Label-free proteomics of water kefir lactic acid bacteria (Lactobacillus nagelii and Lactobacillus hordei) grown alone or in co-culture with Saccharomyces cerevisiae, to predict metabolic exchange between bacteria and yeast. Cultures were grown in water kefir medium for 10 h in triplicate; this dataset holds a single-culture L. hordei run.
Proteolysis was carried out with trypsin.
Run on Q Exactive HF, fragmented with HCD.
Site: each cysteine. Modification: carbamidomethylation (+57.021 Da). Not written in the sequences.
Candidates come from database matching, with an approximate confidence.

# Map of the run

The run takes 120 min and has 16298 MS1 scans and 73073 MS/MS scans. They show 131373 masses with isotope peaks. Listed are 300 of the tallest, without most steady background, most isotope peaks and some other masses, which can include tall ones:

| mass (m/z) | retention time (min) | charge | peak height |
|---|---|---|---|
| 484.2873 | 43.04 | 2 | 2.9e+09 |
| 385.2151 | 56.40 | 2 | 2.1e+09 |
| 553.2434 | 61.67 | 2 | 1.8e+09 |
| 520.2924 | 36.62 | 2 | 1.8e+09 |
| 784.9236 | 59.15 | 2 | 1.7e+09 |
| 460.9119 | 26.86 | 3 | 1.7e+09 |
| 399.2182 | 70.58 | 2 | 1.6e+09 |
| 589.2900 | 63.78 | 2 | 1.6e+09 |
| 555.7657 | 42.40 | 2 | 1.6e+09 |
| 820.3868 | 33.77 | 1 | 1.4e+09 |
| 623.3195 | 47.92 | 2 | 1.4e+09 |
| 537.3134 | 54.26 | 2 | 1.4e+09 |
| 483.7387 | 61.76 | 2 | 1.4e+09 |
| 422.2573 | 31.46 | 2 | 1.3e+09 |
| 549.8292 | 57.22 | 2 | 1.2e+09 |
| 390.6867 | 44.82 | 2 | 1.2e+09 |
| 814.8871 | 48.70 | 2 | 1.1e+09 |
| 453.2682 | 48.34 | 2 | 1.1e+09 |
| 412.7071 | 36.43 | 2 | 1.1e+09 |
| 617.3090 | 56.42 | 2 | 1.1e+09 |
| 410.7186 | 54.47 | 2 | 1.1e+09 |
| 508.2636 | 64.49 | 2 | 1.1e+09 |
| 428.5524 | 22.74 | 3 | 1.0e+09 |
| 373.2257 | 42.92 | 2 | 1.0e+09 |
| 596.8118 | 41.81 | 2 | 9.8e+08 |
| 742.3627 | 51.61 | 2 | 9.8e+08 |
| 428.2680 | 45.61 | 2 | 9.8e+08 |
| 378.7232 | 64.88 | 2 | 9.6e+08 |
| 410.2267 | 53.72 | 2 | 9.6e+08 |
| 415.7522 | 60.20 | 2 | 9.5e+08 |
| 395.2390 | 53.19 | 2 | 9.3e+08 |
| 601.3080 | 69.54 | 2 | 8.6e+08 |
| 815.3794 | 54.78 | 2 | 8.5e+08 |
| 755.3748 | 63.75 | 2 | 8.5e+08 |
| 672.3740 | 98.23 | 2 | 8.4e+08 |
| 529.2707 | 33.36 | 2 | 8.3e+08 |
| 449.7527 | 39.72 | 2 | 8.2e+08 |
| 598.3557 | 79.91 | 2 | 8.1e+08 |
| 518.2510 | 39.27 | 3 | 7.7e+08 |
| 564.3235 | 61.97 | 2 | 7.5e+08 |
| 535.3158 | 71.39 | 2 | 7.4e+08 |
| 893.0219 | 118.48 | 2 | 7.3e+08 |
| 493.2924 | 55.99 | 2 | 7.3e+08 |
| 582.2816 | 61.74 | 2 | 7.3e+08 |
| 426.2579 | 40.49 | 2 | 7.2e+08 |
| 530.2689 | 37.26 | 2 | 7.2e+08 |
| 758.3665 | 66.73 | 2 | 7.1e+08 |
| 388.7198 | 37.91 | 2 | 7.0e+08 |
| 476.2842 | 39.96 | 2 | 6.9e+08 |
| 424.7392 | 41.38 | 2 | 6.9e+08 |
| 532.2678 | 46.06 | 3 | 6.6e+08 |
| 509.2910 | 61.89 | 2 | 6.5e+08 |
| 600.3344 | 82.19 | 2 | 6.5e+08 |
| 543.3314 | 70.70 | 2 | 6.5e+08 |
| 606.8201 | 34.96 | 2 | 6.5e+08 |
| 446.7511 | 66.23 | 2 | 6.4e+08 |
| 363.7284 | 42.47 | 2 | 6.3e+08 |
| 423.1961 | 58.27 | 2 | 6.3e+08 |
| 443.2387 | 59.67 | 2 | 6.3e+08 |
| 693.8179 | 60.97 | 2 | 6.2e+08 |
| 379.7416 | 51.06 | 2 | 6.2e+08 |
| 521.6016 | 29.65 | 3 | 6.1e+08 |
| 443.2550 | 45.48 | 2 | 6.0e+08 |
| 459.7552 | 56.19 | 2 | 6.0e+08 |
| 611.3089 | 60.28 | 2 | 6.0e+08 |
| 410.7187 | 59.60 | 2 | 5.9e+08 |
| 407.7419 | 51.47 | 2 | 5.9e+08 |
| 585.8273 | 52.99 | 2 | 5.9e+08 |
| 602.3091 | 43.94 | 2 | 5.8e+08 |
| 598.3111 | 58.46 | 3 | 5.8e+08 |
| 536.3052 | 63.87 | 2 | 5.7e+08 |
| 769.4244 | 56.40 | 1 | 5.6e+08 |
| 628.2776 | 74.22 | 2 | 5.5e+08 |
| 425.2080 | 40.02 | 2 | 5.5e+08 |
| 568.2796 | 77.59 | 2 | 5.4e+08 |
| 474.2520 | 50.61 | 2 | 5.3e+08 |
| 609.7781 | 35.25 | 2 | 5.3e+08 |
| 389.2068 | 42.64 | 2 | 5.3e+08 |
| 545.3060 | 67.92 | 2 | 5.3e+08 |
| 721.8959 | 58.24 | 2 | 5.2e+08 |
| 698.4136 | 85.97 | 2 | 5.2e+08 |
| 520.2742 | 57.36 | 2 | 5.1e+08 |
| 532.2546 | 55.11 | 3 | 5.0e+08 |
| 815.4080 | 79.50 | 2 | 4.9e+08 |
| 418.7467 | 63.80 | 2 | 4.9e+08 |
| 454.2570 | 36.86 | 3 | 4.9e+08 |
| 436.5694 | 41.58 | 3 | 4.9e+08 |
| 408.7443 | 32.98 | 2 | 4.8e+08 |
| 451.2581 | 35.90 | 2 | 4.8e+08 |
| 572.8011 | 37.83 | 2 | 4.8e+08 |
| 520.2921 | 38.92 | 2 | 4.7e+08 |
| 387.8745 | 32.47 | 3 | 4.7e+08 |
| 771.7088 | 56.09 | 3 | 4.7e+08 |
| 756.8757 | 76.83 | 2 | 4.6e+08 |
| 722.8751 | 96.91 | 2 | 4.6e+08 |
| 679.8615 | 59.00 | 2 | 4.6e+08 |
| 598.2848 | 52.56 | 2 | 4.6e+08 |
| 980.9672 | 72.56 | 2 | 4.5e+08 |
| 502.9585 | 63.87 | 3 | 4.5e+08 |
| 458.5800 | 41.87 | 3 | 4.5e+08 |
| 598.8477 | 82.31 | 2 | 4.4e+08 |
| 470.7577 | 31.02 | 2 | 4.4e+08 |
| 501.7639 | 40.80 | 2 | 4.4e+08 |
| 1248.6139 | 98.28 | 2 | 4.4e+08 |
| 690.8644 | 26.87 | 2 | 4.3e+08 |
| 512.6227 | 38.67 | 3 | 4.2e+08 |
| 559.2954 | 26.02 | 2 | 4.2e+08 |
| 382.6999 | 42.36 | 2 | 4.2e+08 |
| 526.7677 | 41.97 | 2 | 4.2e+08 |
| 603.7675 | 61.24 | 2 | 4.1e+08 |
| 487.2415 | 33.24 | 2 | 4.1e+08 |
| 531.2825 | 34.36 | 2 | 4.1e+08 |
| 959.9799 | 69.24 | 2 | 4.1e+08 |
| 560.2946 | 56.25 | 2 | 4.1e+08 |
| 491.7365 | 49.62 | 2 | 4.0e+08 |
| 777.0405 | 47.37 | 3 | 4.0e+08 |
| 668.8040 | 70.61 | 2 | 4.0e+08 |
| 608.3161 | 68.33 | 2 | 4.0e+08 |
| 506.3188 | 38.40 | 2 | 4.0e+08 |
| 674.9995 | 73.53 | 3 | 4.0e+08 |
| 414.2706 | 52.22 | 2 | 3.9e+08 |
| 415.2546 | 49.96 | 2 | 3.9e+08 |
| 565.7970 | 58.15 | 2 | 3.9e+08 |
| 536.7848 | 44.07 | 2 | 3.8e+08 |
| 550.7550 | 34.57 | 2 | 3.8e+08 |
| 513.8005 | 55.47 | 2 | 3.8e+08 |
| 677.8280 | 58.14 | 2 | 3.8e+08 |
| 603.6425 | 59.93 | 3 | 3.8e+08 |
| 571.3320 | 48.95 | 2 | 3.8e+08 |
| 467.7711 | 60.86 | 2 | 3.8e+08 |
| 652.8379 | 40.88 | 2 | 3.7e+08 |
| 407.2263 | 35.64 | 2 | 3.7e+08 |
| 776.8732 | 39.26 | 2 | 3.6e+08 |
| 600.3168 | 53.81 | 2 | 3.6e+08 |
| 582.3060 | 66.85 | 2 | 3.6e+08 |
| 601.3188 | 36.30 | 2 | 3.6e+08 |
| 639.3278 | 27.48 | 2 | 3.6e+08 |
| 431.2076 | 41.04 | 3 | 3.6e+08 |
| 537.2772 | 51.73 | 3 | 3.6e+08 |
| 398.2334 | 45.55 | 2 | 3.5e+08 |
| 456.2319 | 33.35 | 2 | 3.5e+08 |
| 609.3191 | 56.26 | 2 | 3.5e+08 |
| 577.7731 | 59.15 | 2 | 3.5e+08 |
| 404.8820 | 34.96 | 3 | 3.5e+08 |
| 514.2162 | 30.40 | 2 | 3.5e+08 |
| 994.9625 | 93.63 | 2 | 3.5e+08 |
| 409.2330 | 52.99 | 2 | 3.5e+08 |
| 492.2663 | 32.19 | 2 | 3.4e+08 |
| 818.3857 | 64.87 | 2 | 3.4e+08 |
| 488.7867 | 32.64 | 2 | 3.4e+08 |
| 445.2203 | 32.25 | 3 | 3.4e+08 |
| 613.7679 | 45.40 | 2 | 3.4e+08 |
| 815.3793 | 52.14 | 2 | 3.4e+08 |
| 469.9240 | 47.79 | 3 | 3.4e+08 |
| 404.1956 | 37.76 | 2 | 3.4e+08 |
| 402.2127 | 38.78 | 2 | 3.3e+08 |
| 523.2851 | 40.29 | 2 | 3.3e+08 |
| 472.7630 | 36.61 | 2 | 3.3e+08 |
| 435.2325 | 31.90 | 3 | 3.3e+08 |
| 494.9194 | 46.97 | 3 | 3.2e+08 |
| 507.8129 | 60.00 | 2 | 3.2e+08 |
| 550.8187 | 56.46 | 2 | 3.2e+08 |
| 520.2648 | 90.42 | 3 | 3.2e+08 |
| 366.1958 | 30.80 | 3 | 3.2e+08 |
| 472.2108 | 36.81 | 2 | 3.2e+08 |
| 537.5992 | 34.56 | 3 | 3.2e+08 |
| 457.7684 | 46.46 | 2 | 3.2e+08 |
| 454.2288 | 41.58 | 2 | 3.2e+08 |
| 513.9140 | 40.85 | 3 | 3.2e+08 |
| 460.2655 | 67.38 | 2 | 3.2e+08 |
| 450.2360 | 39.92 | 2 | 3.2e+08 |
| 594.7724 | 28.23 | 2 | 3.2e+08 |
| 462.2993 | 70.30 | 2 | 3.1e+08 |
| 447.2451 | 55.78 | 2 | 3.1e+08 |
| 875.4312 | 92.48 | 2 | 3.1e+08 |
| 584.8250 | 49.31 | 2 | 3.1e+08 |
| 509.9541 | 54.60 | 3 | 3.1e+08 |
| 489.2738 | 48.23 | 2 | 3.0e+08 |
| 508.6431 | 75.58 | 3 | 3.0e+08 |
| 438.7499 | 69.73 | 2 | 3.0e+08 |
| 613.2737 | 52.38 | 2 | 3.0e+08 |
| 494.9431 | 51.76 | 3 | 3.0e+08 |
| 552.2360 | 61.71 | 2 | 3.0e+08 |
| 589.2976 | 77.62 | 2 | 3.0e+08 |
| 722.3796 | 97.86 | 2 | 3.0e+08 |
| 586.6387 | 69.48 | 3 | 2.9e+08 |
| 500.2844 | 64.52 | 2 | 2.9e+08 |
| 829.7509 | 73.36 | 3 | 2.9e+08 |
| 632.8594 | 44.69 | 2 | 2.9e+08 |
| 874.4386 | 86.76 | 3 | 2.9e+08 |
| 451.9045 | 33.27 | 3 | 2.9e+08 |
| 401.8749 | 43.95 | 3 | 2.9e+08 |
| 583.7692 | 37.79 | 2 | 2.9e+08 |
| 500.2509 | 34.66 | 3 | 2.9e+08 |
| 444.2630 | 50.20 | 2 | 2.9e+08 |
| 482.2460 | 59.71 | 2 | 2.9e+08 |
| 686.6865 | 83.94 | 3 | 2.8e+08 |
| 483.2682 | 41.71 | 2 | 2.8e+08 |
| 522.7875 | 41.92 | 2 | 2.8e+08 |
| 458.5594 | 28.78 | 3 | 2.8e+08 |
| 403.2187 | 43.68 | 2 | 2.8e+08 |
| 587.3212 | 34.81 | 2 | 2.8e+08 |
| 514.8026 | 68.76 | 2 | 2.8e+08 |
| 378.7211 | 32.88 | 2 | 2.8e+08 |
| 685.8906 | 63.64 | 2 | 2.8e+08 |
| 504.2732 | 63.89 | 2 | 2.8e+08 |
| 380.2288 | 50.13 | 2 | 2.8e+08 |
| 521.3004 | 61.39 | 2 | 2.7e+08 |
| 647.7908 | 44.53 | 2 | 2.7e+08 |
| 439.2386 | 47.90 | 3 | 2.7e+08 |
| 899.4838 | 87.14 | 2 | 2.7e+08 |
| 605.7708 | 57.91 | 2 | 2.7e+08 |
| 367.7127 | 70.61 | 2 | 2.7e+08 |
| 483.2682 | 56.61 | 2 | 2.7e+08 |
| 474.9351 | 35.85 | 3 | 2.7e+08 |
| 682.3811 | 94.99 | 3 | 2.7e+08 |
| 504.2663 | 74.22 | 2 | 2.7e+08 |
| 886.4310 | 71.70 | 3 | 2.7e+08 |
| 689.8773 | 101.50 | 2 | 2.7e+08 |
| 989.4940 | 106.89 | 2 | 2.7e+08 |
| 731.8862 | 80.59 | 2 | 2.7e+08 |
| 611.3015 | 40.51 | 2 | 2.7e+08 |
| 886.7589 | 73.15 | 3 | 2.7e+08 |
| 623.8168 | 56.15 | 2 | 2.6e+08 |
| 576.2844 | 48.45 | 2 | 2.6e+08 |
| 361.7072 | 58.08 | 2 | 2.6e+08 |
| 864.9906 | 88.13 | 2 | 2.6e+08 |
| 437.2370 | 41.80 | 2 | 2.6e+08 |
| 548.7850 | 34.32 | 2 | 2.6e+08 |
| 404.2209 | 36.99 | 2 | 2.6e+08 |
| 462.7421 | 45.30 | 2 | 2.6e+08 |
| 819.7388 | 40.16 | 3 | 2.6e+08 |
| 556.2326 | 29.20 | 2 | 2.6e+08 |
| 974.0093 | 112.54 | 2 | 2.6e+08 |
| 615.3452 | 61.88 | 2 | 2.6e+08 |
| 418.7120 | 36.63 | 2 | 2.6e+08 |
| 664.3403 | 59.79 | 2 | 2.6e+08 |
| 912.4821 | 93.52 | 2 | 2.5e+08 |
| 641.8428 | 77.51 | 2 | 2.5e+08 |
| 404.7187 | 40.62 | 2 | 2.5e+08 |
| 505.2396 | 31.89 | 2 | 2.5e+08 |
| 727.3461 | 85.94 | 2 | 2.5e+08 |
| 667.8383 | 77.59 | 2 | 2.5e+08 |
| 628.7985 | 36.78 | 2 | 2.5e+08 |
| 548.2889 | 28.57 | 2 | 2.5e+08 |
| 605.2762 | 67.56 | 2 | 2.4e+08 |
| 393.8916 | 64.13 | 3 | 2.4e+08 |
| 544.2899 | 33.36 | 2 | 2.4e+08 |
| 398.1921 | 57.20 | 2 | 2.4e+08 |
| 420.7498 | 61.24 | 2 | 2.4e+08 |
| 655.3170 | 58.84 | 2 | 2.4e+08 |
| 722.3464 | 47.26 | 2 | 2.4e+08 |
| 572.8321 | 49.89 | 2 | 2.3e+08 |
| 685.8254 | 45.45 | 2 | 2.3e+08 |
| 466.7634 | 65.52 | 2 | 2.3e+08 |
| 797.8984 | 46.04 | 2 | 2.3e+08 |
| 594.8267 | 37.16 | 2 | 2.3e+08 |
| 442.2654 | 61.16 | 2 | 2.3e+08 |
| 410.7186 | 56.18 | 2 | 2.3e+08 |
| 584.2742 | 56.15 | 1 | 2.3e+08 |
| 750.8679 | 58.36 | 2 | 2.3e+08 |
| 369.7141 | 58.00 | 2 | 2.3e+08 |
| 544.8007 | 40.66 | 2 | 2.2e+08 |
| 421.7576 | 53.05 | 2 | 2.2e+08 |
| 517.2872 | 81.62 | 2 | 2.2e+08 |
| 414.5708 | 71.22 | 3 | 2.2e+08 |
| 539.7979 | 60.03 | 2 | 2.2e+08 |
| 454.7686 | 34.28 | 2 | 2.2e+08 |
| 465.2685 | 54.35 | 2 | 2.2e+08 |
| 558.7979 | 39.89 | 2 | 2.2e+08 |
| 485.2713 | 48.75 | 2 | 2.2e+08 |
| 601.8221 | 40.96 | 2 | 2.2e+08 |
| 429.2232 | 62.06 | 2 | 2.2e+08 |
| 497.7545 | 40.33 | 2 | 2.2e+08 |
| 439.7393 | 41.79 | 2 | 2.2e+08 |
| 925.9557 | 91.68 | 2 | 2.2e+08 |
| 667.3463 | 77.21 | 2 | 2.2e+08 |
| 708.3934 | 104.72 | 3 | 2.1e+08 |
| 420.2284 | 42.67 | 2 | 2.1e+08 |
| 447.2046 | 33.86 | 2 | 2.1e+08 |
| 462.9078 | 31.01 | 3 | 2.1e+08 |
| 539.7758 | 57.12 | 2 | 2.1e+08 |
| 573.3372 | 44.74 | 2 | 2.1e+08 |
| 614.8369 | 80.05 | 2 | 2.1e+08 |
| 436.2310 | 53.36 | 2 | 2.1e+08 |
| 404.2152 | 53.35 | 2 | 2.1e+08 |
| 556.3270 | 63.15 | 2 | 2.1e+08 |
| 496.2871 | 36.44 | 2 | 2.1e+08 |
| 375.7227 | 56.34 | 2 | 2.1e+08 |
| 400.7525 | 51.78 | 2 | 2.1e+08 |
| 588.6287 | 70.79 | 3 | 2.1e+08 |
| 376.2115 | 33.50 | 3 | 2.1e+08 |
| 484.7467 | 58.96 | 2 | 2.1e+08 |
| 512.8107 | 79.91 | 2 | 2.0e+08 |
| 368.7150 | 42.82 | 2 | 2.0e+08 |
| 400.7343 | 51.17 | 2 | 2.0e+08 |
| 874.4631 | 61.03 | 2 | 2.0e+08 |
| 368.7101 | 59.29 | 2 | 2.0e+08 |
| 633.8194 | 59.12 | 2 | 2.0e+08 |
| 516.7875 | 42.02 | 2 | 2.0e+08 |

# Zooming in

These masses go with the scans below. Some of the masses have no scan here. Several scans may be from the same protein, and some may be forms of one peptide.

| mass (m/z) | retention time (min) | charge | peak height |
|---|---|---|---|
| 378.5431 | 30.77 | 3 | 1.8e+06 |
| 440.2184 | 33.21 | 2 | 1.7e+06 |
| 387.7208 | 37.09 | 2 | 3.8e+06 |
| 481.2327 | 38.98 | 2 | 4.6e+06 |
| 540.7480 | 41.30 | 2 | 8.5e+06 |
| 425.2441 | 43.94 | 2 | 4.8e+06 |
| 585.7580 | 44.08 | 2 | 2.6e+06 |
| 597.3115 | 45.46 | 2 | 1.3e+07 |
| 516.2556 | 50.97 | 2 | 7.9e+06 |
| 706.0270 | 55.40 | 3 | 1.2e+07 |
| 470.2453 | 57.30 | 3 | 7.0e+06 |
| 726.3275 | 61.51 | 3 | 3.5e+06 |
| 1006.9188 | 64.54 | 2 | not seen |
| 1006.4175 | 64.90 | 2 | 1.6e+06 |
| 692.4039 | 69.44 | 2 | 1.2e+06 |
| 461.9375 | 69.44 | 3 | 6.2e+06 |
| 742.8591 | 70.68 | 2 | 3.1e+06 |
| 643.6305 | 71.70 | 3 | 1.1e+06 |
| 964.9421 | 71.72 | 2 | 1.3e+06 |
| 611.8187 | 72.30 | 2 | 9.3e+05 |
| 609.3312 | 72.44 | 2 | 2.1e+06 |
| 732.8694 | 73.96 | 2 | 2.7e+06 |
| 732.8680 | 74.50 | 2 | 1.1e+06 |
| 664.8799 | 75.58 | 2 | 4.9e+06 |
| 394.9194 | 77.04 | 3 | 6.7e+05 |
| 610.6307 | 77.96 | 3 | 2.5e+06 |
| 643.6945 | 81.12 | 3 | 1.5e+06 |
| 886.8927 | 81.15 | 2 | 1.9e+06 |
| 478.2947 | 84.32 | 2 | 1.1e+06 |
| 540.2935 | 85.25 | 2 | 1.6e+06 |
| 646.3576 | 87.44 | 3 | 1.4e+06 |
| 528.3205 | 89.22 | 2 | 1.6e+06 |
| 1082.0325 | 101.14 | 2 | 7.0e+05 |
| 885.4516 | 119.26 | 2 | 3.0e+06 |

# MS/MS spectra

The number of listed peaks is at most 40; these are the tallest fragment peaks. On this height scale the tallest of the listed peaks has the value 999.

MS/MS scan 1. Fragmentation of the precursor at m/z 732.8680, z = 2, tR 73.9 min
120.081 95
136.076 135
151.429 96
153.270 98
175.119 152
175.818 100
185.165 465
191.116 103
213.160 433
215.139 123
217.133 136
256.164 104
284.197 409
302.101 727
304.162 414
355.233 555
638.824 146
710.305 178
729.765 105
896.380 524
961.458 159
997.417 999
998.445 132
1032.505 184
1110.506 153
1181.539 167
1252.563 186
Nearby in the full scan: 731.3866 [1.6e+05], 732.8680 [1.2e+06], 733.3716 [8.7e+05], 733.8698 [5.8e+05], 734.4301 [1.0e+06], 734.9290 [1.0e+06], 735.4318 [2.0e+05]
Rank 1: LVAAITGEFSGDER, probability 0.99
Peak identities:
120.081,imm(F)
175.119,y1
185.165,a2
213.160,b2
215.139,int. IT
256.164,int. AAI
284.197,b3
304.162,y2
355.233,b4
710.305,y6
896.380,y8
997.417,y9
1110.506,y10
1181.539,y11
1252.563,y12

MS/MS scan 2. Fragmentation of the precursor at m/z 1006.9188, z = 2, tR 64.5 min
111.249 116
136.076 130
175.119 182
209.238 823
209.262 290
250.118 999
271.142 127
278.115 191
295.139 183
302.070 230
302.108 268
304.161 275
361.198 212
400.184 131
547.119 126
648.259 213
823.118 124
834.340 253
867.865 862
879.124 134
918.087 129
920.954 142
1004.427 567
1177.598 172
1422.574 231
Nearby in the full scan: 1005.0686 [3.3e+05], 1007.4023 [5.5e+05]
Rank 1: NYPSQSTDDGLWNDDER as its M+1 isotope, probability 0.90
Peak identities:
136.076,imm(Y)
175.119,y1
250.118,a2
278.115,b2
304.161,y2
400.184,int. PSQS
648.259,y5
834.340,y6
867.865,y15 2+
1422.574,y12

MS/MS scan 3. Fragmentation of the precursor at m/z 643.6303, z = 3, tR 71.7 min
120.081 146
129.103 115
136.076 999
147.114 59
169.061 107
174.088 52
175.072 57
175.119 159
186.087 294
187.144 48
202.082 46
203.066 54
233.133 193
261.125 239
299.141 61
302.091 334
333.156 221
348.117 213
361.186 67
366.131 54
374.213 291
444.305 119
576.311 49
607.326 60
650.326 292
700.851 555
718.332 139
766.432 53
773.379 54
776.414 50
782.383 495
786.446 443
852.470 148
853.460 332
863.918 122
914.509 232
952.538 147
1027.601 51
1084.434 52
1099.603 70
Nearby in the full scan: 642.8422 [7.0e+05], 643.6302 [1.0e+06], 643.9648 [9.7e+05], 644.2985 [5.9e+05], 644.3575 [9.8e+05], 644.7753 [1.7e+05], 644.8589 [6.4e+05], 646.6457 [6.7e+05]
Rank 1: DSYYTGTNYGTFDLRR, probability 0.90
Peak identities:
120.081,imm(F)
136.076,imm(Y)
175.072,a2
175.119,y1
203.066,b2
348.117,b3-H2O
366.131,b3
444.305,y3
650.326,y11 2+
700.851,y12 2+
773.379,y13-H2O 2+
782.383,y13 2+
863.918,y14 2+

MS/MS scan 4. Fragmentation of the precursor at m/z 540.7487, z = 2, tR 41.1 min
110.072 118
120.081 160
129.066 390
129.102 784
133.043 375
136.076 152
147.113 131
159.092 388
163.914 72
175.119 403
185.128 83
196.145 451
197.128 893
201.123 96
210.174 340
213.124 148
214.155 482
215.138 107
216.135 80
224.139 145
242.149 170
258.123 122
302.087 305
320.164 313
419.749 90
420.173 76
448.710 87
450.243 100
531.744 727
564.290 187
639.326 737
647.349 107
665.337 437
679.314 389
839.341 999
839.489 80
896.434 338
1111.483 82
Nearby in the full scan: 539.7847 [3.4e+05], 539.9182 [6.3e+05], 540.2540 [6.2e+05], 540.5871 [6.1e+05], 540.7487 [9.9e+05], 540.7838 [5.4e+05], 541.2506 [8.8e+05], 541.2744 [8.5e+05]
Rank 1: QICDNFQR, probability 0.99
Peak identities:
120.081,imm(F)
133.043,imm(C(cam))
175.119,y1
214.155,a2
224.139,b2-H2O
242.149,b2
420.173,y6 2+
450.243,y3
531.744,p-H2O 2+
564.290,y4
679.314,y5
839.341,y6

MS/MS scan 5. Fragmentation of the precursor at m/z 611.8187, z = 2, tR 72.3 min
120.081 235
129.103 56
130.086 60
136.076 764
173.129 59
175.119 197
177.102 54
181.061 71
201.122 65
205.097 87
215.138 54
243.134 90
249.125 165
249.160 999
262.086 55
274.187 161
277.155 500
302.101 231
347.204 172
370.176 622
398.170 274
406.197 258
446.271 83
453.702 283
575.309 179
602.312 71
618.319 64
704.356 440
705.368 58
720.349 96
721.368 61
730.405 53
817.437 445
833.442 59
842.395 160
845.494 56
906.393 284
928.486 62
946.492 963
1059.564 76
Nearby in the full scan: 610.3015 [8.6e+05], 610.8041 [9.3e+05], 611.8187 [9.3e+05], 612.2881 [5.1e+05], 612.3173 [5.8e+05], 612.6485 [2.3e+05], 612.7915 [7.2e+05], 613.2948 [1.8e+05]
Rank 1: YLEIEEVATR, probability 0.99
Peak identities:
136.076,imm(Y)
175.119,y1
215.138,int. LE-CO
243.134,int. LE
249.160,a2
277.155,b2
347.204,y3
406.197,b3
446.271,y4
575.309,y5
704.356,y6
817.437,y7
928.486,y8-H2O
946.492,y8
1059.564,y9

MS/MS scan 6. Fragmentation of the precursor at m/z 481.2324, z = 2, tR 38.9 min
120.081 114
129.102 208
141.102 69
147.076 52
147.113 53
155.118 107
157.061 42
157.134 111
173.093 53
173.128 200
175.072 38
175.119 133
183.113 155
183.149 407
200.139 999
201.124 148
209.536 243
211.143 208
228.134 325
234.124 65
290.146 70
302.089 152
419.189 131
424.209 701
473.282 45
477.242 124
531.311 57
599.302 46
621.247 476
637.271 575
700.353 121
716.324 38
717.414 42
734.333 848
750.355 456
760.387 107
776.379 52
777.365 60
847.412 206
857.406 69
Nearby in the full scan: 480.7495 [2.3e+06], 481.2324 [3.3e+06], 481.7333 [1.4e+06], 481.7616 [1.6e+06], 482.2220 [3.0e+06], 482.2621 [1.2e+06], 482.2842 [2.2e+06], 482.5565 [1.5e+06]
Rank 1: NIISDEDR, probability 0.99
Peak identities:
173.128,int. IS-CO
175.119,y1
183.113,int. IS-H2O
200.139,a2
201.124,int. IS
228.134,b2
290.146,y2
419.189,y3
424.209,y7 2+
621.247,y5
716.324,y6-H2O
734.333,y6
847.412,y7

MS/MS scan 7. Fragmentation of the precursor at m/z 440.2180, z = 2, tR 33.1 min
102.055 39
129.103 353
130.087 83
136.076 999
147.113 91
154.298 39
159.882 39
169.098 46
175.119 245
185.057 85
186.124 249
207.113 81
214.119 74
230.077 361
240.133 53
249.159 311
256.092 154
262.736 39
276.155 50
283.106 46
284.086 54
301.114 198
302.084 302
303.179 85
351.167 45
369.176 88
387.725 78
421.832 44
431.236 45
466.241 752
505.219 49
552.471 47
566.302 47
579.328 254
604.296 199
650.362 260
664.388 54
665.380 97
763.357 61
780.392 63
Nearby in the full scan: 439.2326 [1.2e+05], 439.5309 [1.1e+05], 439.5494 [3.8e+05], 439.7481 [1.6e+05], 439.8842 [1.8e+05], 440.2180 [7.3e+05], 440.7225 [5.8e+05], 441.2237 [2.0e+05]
Rank 1: DNALYQR, probability 0.99
Peak identities:
136.076,imm(Y)
175.119,y1
230.077,b2
283.106,b3-H2O
284.086,b3-NH3
301.114,b3
303.179,y2
466.241,y3
579.328,y4
650.362,y5

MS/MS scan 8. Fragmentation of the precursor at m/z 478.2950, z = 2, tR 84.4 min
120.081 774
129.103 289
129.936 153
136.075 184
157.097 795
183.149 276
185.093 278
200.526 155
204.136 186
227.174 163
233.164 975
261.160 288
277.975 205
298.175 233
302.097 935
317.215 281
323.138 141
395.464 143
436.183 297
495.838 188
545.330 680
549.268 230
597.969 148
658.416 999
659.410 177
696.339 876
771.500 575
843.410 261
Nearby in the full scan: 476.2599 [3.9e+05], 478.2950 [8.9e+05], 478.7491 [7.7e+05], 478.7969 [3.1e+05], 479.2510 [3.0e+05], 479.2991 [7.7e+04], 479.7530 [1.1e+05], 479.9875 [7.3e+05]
Rank 1: SPILLDLGK, probability 0.99
Peak identities:
129.103,y1-H2O
157.097,a2
185.093,b2
204.136,y2
298.175,b3
317.215,y3
545.330,y5
658.416,y6
771.500,y7

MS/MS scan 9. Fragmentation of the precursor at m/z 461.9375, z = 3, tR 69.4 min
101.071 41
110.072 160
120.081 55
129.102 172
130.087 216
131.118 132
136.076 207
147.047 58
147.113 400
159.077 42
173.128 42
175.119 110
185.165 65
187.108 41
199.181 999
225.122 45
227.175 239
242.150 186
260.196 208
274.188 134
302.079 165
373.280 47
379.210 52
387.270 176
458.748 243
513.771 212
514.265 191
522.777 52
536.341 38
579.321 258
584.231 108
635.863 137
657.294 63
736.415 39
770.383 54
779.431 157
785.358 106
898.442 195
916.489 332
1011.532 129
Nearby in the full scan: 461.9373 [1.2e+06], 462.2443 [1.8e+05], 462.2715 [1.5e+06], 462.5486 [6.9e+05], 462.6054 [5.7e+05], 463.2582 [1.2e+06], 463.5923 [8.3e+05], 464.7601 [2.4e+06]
Rank 1: LLLQHNEYLIK, probability 0.99
Peak identities:
101.071,imm(Q)
110.072,imm(H)
129.102,y1-H2O
130.087,y1-NH3
136.076,imm(Y)
147.113,y1
199.181,a2
227.175,b2
242.150,int. LQ
260.196,y2
373.280,y3
379.210,int. LQH
458.748,y7 2+
513.771,y8-H2O 2+
514.265,y8-NH3 2+
522.777,y8 2+
536.341,y4
579.321,y9 2+
635.863,y10 2+
779.431,y6
916.489,y7
1011.532,b8

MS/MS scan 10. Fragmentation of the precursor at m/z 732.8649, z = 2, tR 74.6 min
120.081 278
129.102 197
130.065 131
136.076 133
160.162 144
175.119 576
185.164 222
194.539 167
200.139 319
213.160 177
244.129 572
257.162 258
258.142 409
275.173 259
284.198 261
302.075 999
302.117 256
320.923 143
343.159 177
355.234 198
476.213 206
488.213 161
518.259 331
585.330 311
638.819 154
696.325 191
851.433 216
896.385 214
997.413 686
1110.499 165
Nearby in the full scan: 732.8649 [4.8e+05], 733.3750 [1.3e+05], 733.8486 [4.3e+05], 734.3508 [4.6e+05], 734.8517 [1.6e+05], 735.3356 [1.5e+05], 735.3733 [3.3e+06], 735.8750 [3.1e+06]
Same precursor as scan 1. Shared peaks include that scan's b2, b3, b4, y1, y8, y9 and y10.
Rank 1: LVAAITGEFSGDER, probability 0.90
Peak identities:
120.081,imm(F)
175.119,y1
185.164,a2
213.160,b2
284.198,b3
355.234,b4
476.213,y4
896.385,y8
997.413,y9
1110.499,y10

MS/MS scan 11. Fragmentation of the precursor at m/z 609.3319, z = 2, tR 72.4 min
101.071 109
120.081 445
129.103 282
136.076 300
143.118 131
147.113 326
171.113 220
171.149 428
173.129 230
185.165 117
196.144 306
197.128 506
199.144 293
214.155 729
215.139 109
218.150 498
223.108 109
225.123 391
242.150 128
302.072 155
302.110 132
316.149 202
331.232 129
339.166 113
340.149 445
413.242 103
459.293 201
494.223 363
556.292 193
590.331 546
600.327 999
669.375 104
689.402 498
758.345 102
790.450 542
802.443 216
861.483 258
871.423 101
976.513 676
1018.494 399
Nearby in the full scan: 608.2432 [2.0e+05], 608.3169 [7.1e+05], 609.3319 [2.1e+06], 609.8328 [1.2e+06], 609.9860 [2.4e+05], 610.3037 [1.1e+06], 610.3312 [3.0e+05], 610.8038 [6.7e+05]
Rank 1: QLDATVMQIAK, probability 0.99
Peak identities:
101.071,a1
129.103,y1-H2O
147.113,y1
214.155,a2
218.150,y2
225.123,b2-NH3
242.150,b2
331.232,y3
339.166,b3-H2O
340.149,b3-NH3
459.293,y4
590.331,y5
600.327,p-H2O 2+
689.402,y6
790.450,y7
861.483,y8
976.513,y9

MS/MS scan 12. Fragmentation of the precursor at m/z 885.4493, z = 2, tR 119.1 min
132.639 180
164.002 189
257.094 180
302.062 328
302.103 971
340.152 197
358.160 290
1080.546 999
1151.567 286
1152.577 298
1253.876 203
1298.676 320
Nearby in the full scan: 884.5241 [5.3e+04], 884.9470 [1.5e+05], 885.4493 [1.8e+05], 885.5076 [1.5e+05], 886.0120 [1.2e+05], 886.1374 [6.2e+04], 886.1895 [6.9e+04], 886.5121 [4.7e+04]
Rank 1: EIDLFAPIYEQFQR as its M+1 isotope, probability 0.90
Peak identities:
340.152,b3-H2O
358.160,b3
1080.546,y8
1151.567,y9
1152.577,y9 M+1
1298.676,y10

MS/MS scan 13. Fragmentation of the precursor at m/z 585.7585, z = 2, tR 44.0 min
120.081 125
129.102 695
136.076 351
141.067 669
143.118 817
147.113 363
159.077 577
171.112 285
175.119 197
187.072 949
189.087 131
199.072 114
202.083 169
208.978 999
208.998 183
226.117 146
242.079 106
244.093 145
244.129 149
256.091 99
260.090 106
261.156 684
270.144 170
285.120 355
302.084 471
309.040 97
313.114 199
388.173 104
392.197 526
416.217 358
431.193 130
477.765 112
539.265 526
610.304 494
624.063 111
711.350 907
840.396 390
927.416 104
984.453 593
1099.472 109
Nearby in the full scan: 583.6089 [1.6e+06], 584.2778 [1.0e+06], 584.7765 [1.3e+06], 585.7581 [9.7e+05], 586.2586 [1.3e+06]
Rank 1: ADGSETAFMNK, probability 0.99
Peak identities:
120.081,imm(F)
129.102,y1-H2O
147.113,y1
159.077,a2
187.072,b2
242.079,int. DGS-H2O
244.093,b3
244.129,y2-NH3
260.090,int. DGS
261.156,y2
313.114,b4-H2O
392.197,y3
539.265,y4
610.304,y5
711.350,y6
840.396,y7
984.453,y9
1099.472,y10

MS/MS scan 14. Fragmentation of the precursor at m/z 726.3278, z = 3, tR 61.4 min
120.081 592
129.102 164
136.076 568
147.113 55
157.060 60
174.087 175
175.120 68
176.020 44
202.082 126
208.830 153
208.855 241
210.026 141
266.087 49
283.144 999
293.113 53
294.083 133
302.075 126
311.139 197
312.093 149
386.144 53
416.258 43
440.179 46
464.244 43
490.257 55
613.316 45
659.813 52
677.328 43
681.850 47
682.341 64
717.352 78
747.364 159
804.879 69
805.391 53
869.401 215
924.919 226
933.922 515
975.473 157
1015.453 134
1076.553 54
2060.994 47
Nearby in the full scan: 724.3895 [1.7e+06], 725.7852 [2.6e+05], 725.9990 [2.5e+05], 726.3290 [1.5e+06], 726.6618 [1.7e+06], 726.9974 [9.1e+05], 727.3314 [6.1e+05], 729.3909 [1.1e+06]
Rank 1: FYEEDMGTQTDKEIEVSR, probability 0.99
Peak identities:
120.081,imm(F)
136.076,imm(Y)
175.120,y1
283.144,a2
293.113,int. YE
311.139,b2
440.179,b3
490.257,y4
681.850,y12 2+
747.364,y13 2+
804.879,y14 2+
869.401,y15 2+
924.919,y16-H2O 2+
933.922,y16 2+
1015.453,y17 2+
1076.553,y9

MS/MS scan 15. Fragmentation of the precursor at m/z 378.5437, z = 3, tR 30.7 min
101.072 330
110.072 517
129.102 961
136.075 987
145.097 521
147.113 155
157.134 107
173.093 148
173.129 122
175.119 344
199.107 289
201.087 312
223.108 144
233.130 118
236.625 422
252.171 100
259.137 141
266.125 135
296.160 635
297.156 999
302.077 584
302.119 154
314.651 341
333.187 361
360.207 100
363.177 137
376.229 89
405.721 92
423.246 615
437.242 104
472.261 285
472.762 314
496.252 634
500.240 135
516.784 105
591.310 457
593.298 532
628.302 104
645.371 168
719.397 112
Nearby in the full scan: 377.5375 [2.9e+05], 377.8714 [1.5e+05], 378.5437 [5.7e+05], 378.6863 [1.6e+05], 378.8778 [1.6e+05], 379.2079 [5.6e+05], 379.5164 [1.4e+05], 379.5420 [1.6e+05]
Rank 1: TAELKSESIR, probability 0.70; something unlisted, probability 0.30
Peak identities:
145.097,a2
173.093,b2
175.119,y1
296.160,y5 2+
360.207,y6 2+
472.261,y8-H2O 2+
472.762,y8-NH3 2+
516.784,y9 2+
591.310,y5
719.397,y6

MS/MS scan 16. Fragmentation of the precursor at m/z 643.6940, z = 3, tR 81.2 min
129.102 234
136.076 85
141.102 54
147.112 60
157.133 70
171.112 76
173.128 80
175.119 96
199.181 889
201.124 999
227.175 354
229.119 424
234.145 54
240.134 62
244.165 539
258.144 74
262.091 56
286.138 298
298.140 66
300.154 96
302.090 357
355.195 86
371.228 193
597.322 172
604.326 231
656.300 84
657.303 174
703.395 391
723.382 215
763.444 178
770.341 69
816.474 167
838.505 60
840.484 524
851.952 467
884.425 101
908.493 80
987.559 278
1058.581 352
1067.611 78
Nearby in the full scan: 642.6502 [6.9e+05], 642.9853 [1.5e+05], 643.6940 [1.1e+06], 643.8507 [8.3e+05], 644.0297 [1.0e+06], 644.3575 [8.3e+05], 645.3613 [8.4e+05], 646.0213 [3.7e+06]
Rank 1: ILGSLSYQNIPEKLEPK, probability 0.99
Peak identities:
129.102,y1-H2O
136.076,imm(Y)
147.112,y1
171.112,int. LG
173.128,int. SL-CO
199.181,a2
201.124,int. SL
227.175,b2
240.134,int. EK-H2O
244.165,y2
258.144,int. EK
355.195,y3-H2O
371.228,b4
597.322,int. PEKLE
723.382,y12 2+
840.484,y7
851.952,y15 2+
908.493,y16 2+
1067.611,y9

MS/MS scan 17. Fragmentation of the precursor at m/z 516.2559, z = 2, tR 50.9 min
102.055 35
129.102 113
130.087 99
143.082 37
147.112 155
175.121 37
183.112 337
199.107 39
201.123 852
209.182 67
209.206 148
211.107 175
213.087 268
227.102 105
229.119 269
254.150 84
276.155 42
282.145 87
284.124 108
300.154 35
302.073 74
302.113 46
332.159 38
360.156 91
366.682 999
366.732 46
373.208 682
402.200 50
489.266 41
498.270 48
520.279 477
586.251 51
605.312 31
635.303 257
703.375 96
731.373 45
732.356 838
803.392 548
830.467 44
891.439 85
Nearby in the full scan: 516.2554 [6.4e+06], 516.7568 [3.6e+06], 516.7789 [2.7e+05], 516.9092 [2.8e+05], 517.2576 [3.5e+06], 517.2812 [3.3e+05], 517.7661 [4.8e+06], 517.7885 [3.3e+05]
Rank 1: EVAPDFPEK, probability 0.99
Peak identities:
102.055,a1
129.102,y1-H2O
130.087,y1-NH3
147.112,y1
199.107,int. PE-CO
201.123,a2
211.107,b2-H2O
213.087,int. PD
227.102,int. PE
229.119,b2
276.155,y2
282.145,b3-H2O
284.124,int. APD
300.154,b3
360.156,int. PDF
366.682,y6 2+
373.208,y3
402.200,y7 2+
520.279,y4
586.251,int. PDFPE
635.303,y5
732.356,y6
803.392,y7

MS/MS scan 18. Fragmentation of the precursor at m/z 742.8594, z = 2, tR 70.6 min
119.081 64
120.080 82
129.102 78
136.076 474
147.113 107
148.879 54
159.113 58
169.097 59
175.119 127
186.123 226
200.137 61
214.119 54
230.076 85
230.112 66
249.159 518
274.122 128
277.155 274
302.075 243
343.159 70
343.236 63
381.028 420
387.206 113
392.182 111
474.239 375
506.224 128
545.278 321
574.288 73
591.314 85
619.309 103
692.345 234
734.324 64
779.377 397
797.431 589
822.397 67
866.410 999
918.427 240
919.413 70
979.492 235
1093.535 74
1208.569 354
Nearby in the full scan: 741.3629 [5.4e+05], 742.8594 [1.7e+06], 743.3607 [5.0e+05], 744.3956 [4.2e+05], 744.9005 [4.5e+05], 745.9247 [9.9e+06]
Rank 1: LYDNLSSFAGQNR, probability 0.99
Peak identities:
120.080,imm(F)
136.076,imm(Y)
175.119,y1
230.076,int. DN
249.159,a2
277.155,b2
343.159,int. DNL
392.182,b3
474.239,y4
506.224,b4
545.278,y5
591.314,a5
619.309,b5
692.345,y6
779.377,y7
866.410,y8
979.492,y9
1093.535,y10
1208.569,y11

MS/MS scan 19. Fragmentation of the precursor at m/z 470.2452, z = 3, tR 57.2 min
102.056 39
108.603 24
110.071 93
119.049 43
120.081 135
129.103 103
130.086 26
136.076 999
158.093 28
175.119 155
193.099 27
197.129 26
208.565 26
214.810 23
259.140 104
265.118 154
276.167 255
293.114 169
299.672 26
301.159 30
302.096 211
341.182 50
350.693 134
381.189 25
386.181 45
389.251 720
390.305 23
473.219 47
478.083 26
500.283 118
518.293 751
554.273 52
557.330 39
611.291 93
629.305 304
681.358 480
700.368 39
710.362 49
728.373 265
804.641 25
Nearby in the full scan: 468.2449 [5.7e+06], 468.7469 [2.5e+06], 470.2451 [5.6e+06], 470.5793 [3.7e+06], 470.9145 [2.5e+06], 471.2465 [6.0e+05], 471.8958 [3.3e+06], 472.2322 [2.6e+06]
Rank 1: FTHSVGVYEITR, probability 0.99
Peak identities:
102.056,imm(E)
110.071,imm(H)
120.081,imm(F)
136.076,imm(Y)
158.093,y1-NH3
175.119,y1
259.140,y2-NH3
265.118,int. YE-CO
276.167,y2
293.114,int. YE
341.182,y5 2+
381.189,int. HSVG
386.181,b3
389.251,y3
473.219,b4
500.283,y4-H2O
518.293,y4
554.273,b5-H2O
611.291,b6-H2O
629.305,b6
681.358,y5
710.362,b7-H2O
728.373,b7

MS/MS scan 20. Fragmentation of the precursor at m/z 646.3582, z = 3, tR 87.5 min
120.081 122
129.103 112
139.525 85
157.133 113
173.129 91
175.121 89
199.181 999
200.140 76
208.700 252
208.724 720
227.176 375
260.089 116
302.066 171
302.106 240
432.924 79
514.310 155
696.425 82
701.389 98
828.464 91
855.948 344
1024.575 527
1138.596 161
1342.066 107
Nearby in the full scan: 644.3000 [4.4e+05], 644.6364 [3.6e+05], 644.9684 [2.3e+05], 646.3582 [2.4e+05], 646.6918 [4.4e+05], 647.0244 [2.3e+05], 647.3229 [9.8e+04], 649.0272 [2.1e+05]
Rank 1: ILSGDLSLNPVQWPNKR, probability 0.90
Peak identities:
175.121,y1
199.181,a2
227.176,b2
260.089,int. SGD
514.310,y4
828.464,y6
855.948,y15 2+
1024.575,y8
1138.596,y9

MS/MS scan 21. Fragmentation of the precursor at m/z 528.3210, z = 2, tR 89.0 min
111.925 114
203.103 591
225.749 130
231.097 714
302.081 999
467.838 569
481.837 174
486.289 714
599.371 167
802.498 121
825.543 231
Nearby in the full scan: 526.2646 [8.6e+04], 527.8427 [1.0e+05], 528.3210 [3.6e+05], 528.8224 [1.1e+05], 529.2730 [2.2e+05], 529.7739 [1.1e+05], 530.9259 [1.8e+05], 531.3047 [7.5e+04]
Rank 1: TELLLPEIK, probability 0.90
Peak identities:
203.103,a2
231.097,b2
486.289,y4
599.371,y5
825.543,y7

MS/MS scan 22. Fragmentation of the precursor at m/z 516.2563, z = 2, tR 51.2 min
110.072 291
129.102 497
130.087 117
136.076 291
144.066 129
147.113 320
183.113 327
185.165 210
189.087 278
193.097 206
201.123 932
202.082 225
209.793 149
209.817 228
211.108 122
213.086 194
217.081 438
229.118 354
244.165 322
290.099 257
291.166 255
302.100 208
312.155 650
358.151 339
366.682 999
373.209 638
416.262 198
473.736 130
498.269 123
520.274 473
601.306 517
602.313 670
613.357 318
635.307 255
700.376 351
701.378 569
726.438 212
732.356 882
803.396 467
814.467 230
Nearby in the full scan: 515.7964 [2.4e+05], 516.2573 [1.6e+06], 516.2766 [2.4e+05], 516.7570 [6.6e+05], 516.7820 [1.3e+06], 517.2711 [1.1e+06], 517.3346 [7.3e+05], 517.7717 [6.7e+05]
Same precursor as scan 17 and at about the same time. The peaks in common include that scan's b2, y1, y3, y4, y5, y6, y6 2+ and y7.
Rank 1: EVAPDFPEK, probability 0.99
Peak identities:
129.102,y1-H2O
130.087,y1-NH3
147.113,y1
201.123,a2
211.108,b2-H2O
229.118,b2
366.682,y6 2+
373.209,y3
520.274,y4
635.307,y5
732.356,y6
803.396,y7

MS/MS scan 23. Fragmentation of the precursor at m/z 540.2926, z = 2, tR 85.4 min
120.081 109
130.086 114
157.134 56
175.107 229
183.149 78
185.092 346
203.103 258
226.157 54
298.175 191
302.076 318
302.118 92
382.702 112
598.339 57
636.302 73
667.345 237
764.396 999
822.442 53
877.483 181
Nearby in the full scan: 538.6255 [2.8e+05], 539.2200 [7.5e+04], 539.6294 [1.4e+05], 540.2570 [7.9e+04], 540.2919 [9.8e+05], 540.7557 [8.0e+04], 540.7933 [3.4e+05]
Rank 1: TTLPPFFEK, probability 0.80; something unlisted, probability 0.20
Peak identities:
120.081,imm(F)
130.086,y1-NH3
175.107,a2
185.092,b2-H2O
203.103,b2
298.175,b3-H2O
382.702,y6 2+
667.345,y5
764.396,y6
877.483,y7

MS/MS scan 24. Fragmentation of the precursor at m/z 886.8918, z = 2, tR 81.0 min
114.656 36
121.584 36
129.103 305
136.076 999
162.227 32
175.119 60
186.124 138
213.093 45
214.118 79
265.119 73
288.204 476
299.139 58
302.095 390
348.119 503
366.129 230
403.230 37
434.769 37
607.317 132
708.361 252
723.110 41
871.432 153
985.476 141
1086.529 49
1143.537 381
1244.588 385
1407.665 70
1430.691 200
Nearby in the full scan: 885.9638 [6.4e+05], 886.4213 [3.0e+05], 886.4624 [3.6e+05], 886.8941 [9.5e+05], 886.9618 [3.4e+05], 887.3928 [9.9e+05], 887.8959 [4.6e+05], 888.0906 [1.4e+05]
Relative to scan 3, the neutral mass is about 156.10 Da lighter. Shared peaks include that scan's b3 and y1. Moved by the same mass: that scan's y3 to 288.204 (y2 here).
Rank 1: DSYYTGTNYGTFDLR, probability 0.98
Peak identities:
136.076,imm(Y)
175.119,y1
265.119,int. YT
288.204,y2
348.119,b3-H2O
366.129,b3
403.230,y3
708.361,y6
871.432,y7
985.476,y8
1086.529,y9
1143.537,y10
1244.588,y11
1407.665,y12

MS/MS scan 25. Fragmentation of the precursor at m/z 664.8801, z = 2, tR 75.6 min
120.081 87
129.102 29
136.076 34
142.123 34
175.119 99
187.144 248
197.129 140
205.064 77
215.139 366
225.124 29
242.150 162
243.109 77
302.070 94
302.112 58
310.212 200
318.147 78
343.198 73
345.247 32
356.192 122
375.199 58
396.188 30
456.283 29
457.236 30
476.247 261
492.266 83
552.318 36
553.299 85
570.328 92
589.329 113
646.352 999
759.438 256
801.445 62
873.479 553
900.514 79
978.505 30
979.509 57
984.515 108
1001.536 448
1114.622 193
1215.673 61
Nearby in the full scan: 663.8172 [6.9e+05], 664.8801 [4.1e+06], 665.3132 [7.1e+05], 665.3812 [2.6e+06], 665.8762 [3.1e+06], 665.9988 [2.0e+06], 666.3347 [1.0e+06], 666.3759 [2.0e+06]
Rank 1: ITIQNIGITAER, probability 0.99
Peak identities:
175.119,y1
187.144,a2
197.129,b2-H2O
215.139,b2
242.150,int. IQ
243.109,int. QN
310.212,b3-H2O
343.198,int. TIQ
356.192,int. IQN
375.199,y3
456.283,b4
476.247,y4
492.266,y9-H2O 2+
552.318,b5-H2O
553.299,b5-NH3
570.328,b5
589.329,y5
646.352,y6
759.438,y7
873.479,y8
984.515,y9-NH3
1001.536,y9
1114.622,y10
1215.673,y11

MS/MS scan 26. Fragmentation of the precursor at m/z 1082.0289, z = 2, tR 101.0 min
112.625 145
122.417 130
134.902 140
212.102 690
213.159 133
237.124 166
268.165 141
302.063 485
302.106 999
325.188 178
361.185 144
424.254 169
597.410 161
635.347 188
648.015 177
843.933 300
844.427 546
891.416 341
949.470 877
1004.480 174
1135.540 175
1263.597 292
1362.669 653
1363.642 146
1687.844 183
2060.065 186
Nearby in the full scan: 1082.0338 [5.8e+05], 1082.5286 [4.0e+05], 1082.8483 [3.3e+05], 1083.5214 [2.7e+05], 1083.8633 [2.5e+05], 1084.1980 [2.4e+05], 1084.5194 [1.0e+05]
Rank 1: TYPNPQVVQMISSQIDADR as its M+1 isotope, probability 0.90
Peak identities:
237.124,a2
325.188,int. PQV
361.185,y3
424.254,int. PQVV
635.347,int. PNPQVV
843.933,y15 2+
844.427,y15 2+ M+1
891.416,y8
949.470,y17 2+
1135.540,y10
1263.597,y11
1362.669,y12

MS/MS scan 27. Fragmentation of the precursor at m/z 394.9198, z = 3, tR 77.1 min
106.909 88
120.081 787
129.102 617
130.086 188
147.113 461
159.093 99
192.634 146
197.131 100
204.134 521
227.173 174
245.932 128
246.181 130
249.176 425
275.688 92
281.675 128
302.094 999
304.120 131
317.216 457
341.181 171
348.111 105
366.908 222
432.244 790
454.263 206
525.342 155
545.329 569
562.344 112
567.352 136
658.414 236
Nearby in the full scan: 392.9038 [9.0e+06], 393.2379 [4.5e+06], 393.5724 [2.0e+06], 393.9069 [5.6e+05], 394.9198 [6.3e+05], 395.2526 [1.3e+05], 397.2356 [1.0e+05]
Relative to scan 8, this peptide measures about 227.16 Da heavier. Shared peaks include scan 8's y2, y3, y5 and y6. Shifted by that mass: scan 8's b3 to 525.342 (b5 here).
Rank 1: VKSPILLDLGK, probability 0.99
Peak identities:
129.102,y1-H2O
130.086,y1-NH3
147.113,y1
204.134,y2
227.173,int. IL
317.216,y3
432.244,y4
525.342,b5
545.329,y5
658.414,y6

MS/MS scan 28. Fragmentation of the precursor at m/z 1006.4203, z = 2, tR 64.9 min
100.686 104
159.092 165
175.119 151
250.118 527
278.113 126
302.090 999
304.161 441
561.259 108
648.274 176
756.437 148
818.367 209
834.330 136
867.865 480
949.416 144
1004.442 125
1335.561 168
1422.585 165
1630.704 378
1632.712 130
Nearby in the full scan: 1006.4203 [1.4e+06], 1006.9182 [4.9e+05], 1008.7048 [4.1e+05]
Rank 1: NYPSQSTDDGLWNDDER, probability 0.90
Peak identities:
159.092,imm(W)
175.119,y1
250.118,a2
278.113,b2
304.161,y2
834.330,y6
867.865,y15 2+
1004.442,y8
1422.585,y12

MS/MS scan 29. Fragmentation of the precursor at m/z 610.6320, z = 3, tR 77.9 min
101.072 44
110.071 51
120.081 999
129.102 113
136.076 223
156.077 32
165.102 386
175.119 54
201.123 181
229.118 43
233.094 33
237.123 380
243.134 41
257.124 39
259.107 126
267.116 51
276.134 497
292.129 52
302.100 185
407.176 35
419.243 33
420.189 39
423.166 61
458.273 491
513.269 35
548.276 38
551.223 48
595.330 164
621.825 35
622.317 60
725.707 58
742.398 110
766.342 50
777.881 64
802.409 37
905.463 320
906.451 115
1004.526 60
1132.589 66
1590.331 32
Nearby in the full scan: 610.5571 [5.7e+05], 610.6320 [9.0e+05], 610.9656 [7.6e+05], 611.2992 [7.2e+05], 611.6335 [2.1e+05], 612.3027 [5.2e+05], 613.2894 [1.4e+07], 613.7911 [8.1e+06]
Rank 1: FQMYQQVYFHPVSR, probability 0.99
Peak identities:
101.072,imm(Q)
110.071,imm(H)
120.081,imm(F)
136.076,imm(Y)
175.119,y1
257.124,int. QQ
259.107,b2-NH3
276.134,b2
292.129,int. YQ
407.176,b3
420.189,int. YQQ
423.166,int. QMY
458.273,y4
595.330,y5
621.825,y10-H2O 2+
622.317,y10-NH3 2+
742.398,y6
777.881,y12 2+
905.463,y7
1004.526,y8
1132.589,y9

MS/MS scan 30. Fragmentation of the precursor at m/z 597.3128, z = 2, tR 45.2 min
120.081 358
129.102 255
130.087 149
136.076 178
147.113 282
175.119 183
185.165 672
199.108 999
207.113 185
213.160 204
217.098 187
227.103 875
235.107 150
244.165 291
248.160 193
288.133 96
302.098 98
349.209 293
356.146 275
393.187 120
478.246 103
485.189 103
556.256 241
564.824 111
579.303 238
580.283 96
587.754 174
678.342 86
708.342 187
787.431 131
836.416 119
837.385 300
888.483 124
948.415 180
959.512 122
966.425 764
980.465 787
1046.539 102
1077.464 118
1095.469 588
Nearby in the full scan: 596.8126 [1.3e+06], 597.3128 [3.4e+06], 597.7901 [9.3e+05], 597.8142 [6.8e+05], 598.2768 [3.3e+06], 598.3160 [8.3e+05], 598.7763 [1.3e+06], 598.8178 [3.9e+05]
Rank 1: FSATTSNQIPK, probability 0.99
Peak identities:
120.081,imm(F)
129.102,y1-H2O
130.087,y1-NH3
147.113,y1
207.113,a2
217.098,b2-H2O
235.107,b2
244.165,y2
288.133,b3-H2O
787.431,y7
837.385,b8
888.483,y8
959.512,y9
1046.539,y10

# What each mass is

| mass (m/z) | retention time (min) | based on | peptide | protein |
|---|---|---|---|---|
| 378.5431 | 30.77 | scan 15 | TAELKSESIR (uncertain) | rexB, if the peptide is right |
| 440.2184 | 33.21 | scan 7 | DNALYQR | rexB |
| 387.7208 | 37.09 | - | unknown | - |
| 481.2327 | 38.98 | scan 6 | NIISDEDR | rexB |
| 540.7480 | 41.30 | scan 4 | QICDNFQR | HD domain-containing protein (A0A3Q8CCE5) |
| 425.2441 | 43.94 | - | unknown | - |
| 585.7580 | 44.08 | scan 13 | ADGSETAFMNK | rexB |
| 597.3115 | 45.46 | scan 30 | FSATTSNQIPK | HD domain-containing protein (A0A3Q8CCE5) |
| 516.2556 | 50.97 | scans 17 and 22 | EVAPDFPEK | HD domain-containing protein (A0A3Q8CCE5) |
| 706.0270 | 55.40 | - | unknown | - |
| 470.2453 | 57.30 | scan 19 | FTHSVGVYEITR | HD domain-containing protein (A0A3Q8CCE5) |
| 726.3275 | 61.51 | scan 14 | FYEEDMGTQTDKEIEVSR | rexB |
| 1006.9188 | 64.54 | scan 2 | NYPSQSTDDGLWNDDER as its M+1 isotope | HD domain-containing protein (A0A3Q8CCE5) |
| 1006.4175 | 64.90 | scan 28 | NYPSQSTDDGLWNDDER | HD domain-containing protein (A0A3Q8CCE5) |
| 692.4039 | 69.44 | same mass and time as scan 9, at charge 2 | LLLQHNEYLIK | rexB |
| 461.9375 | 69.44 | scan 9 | LLLQHNEYLIK | rexB |
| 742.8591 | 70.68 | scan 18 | LYDNLSSFAGQNR | rexB |
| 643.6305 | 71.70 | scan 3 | DSYYTGTNYGTFDLRR | HD domain-containing protein (A0A3Q8CCE5) |
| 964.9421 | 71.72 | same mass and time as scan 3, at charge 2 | DSYYTGTNYGTFDLRR | HD domain-containing protein (A0A3Q8CCE5) |
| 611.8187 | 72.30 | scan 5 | YLEIEEVATR | rexB |
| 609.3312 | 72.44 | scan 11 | QLDATVMQIAK | rexB |
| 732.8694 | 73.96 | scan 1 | LVAAITGEFSGDER | HD domain-containing protein (A0A3Q8CCE5) |
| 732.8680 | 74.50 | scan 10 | LVAAITGEFSGDER | HD domain-containing protein (A0A3Q8CCE5) |
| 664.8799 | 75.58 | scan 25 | ITIQNIGITAER | rexB |
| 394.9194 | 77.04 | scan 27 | VKSPILLDLGK | rexB |
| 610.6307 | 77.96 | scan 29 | FQMYQQVYFHPVSR | HD domain-containing protein (A0A3Q8CCE5) |
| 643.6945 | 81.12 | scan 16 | ILGSLSYQNIPEKLEPK | rexB |
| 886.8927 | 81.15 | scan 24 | DSYYTGTNYGTFDLR | HD domain-containing protein (A0A3Q8CCE5) |
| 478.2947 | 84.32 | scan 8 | SPILLDLGK | rexB |
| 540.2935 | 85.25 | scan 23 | TTLPPFFEK (uncertain) | rexB, if the peptide is right |
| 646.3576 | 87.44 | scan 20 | ILSGDLSLNPVQWPNKR | rexB |
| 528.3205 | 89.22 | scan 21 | TELLLPEIK | rexB |
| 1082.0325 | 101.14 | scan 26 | TYPNPQVVQMISSQIDADR as its M+1 isotope | HD domain-containing protein (A0A3Q8CCE5) |
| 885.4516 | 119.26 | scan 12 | EIDLFAPIYEQFQR as its M+1 isotope | HD domain-containing protein (A0A3Q8CCE5) |

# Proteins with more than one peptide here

- Scans 1, 2, 3, 4, 10, 12, 17, 19, 22, 24, 26, 28, 29 and 30: 11 peptides of HD domain-containing protein (BSQ49_02470, A0A3Q8CCE5, Liquorilactobacillus hordei). These scans cover residues 49-85, 135-143, 151-169, 176-191, 221-234, 319-329, 387-400 and 413-426 of its 440 residues.
- Scans 5, 6, 7, 8, 9, 11, 13, 14, 16, 18, 20, 21, 25 and 27: 14 peptides of ATP-dependent helicase/deoxyribonuclease subunit B (rexB, A0A3Q8CJI2, Liquorilactobacillus hordei). These scans cover residues 85-91, 259-294, 324-333, 412-420, 461-478, 628-635, 763-790, 900-910, 1107-1117 and 1123-1139 of its 1188 residues. Scans 15 and 23 may belong here too.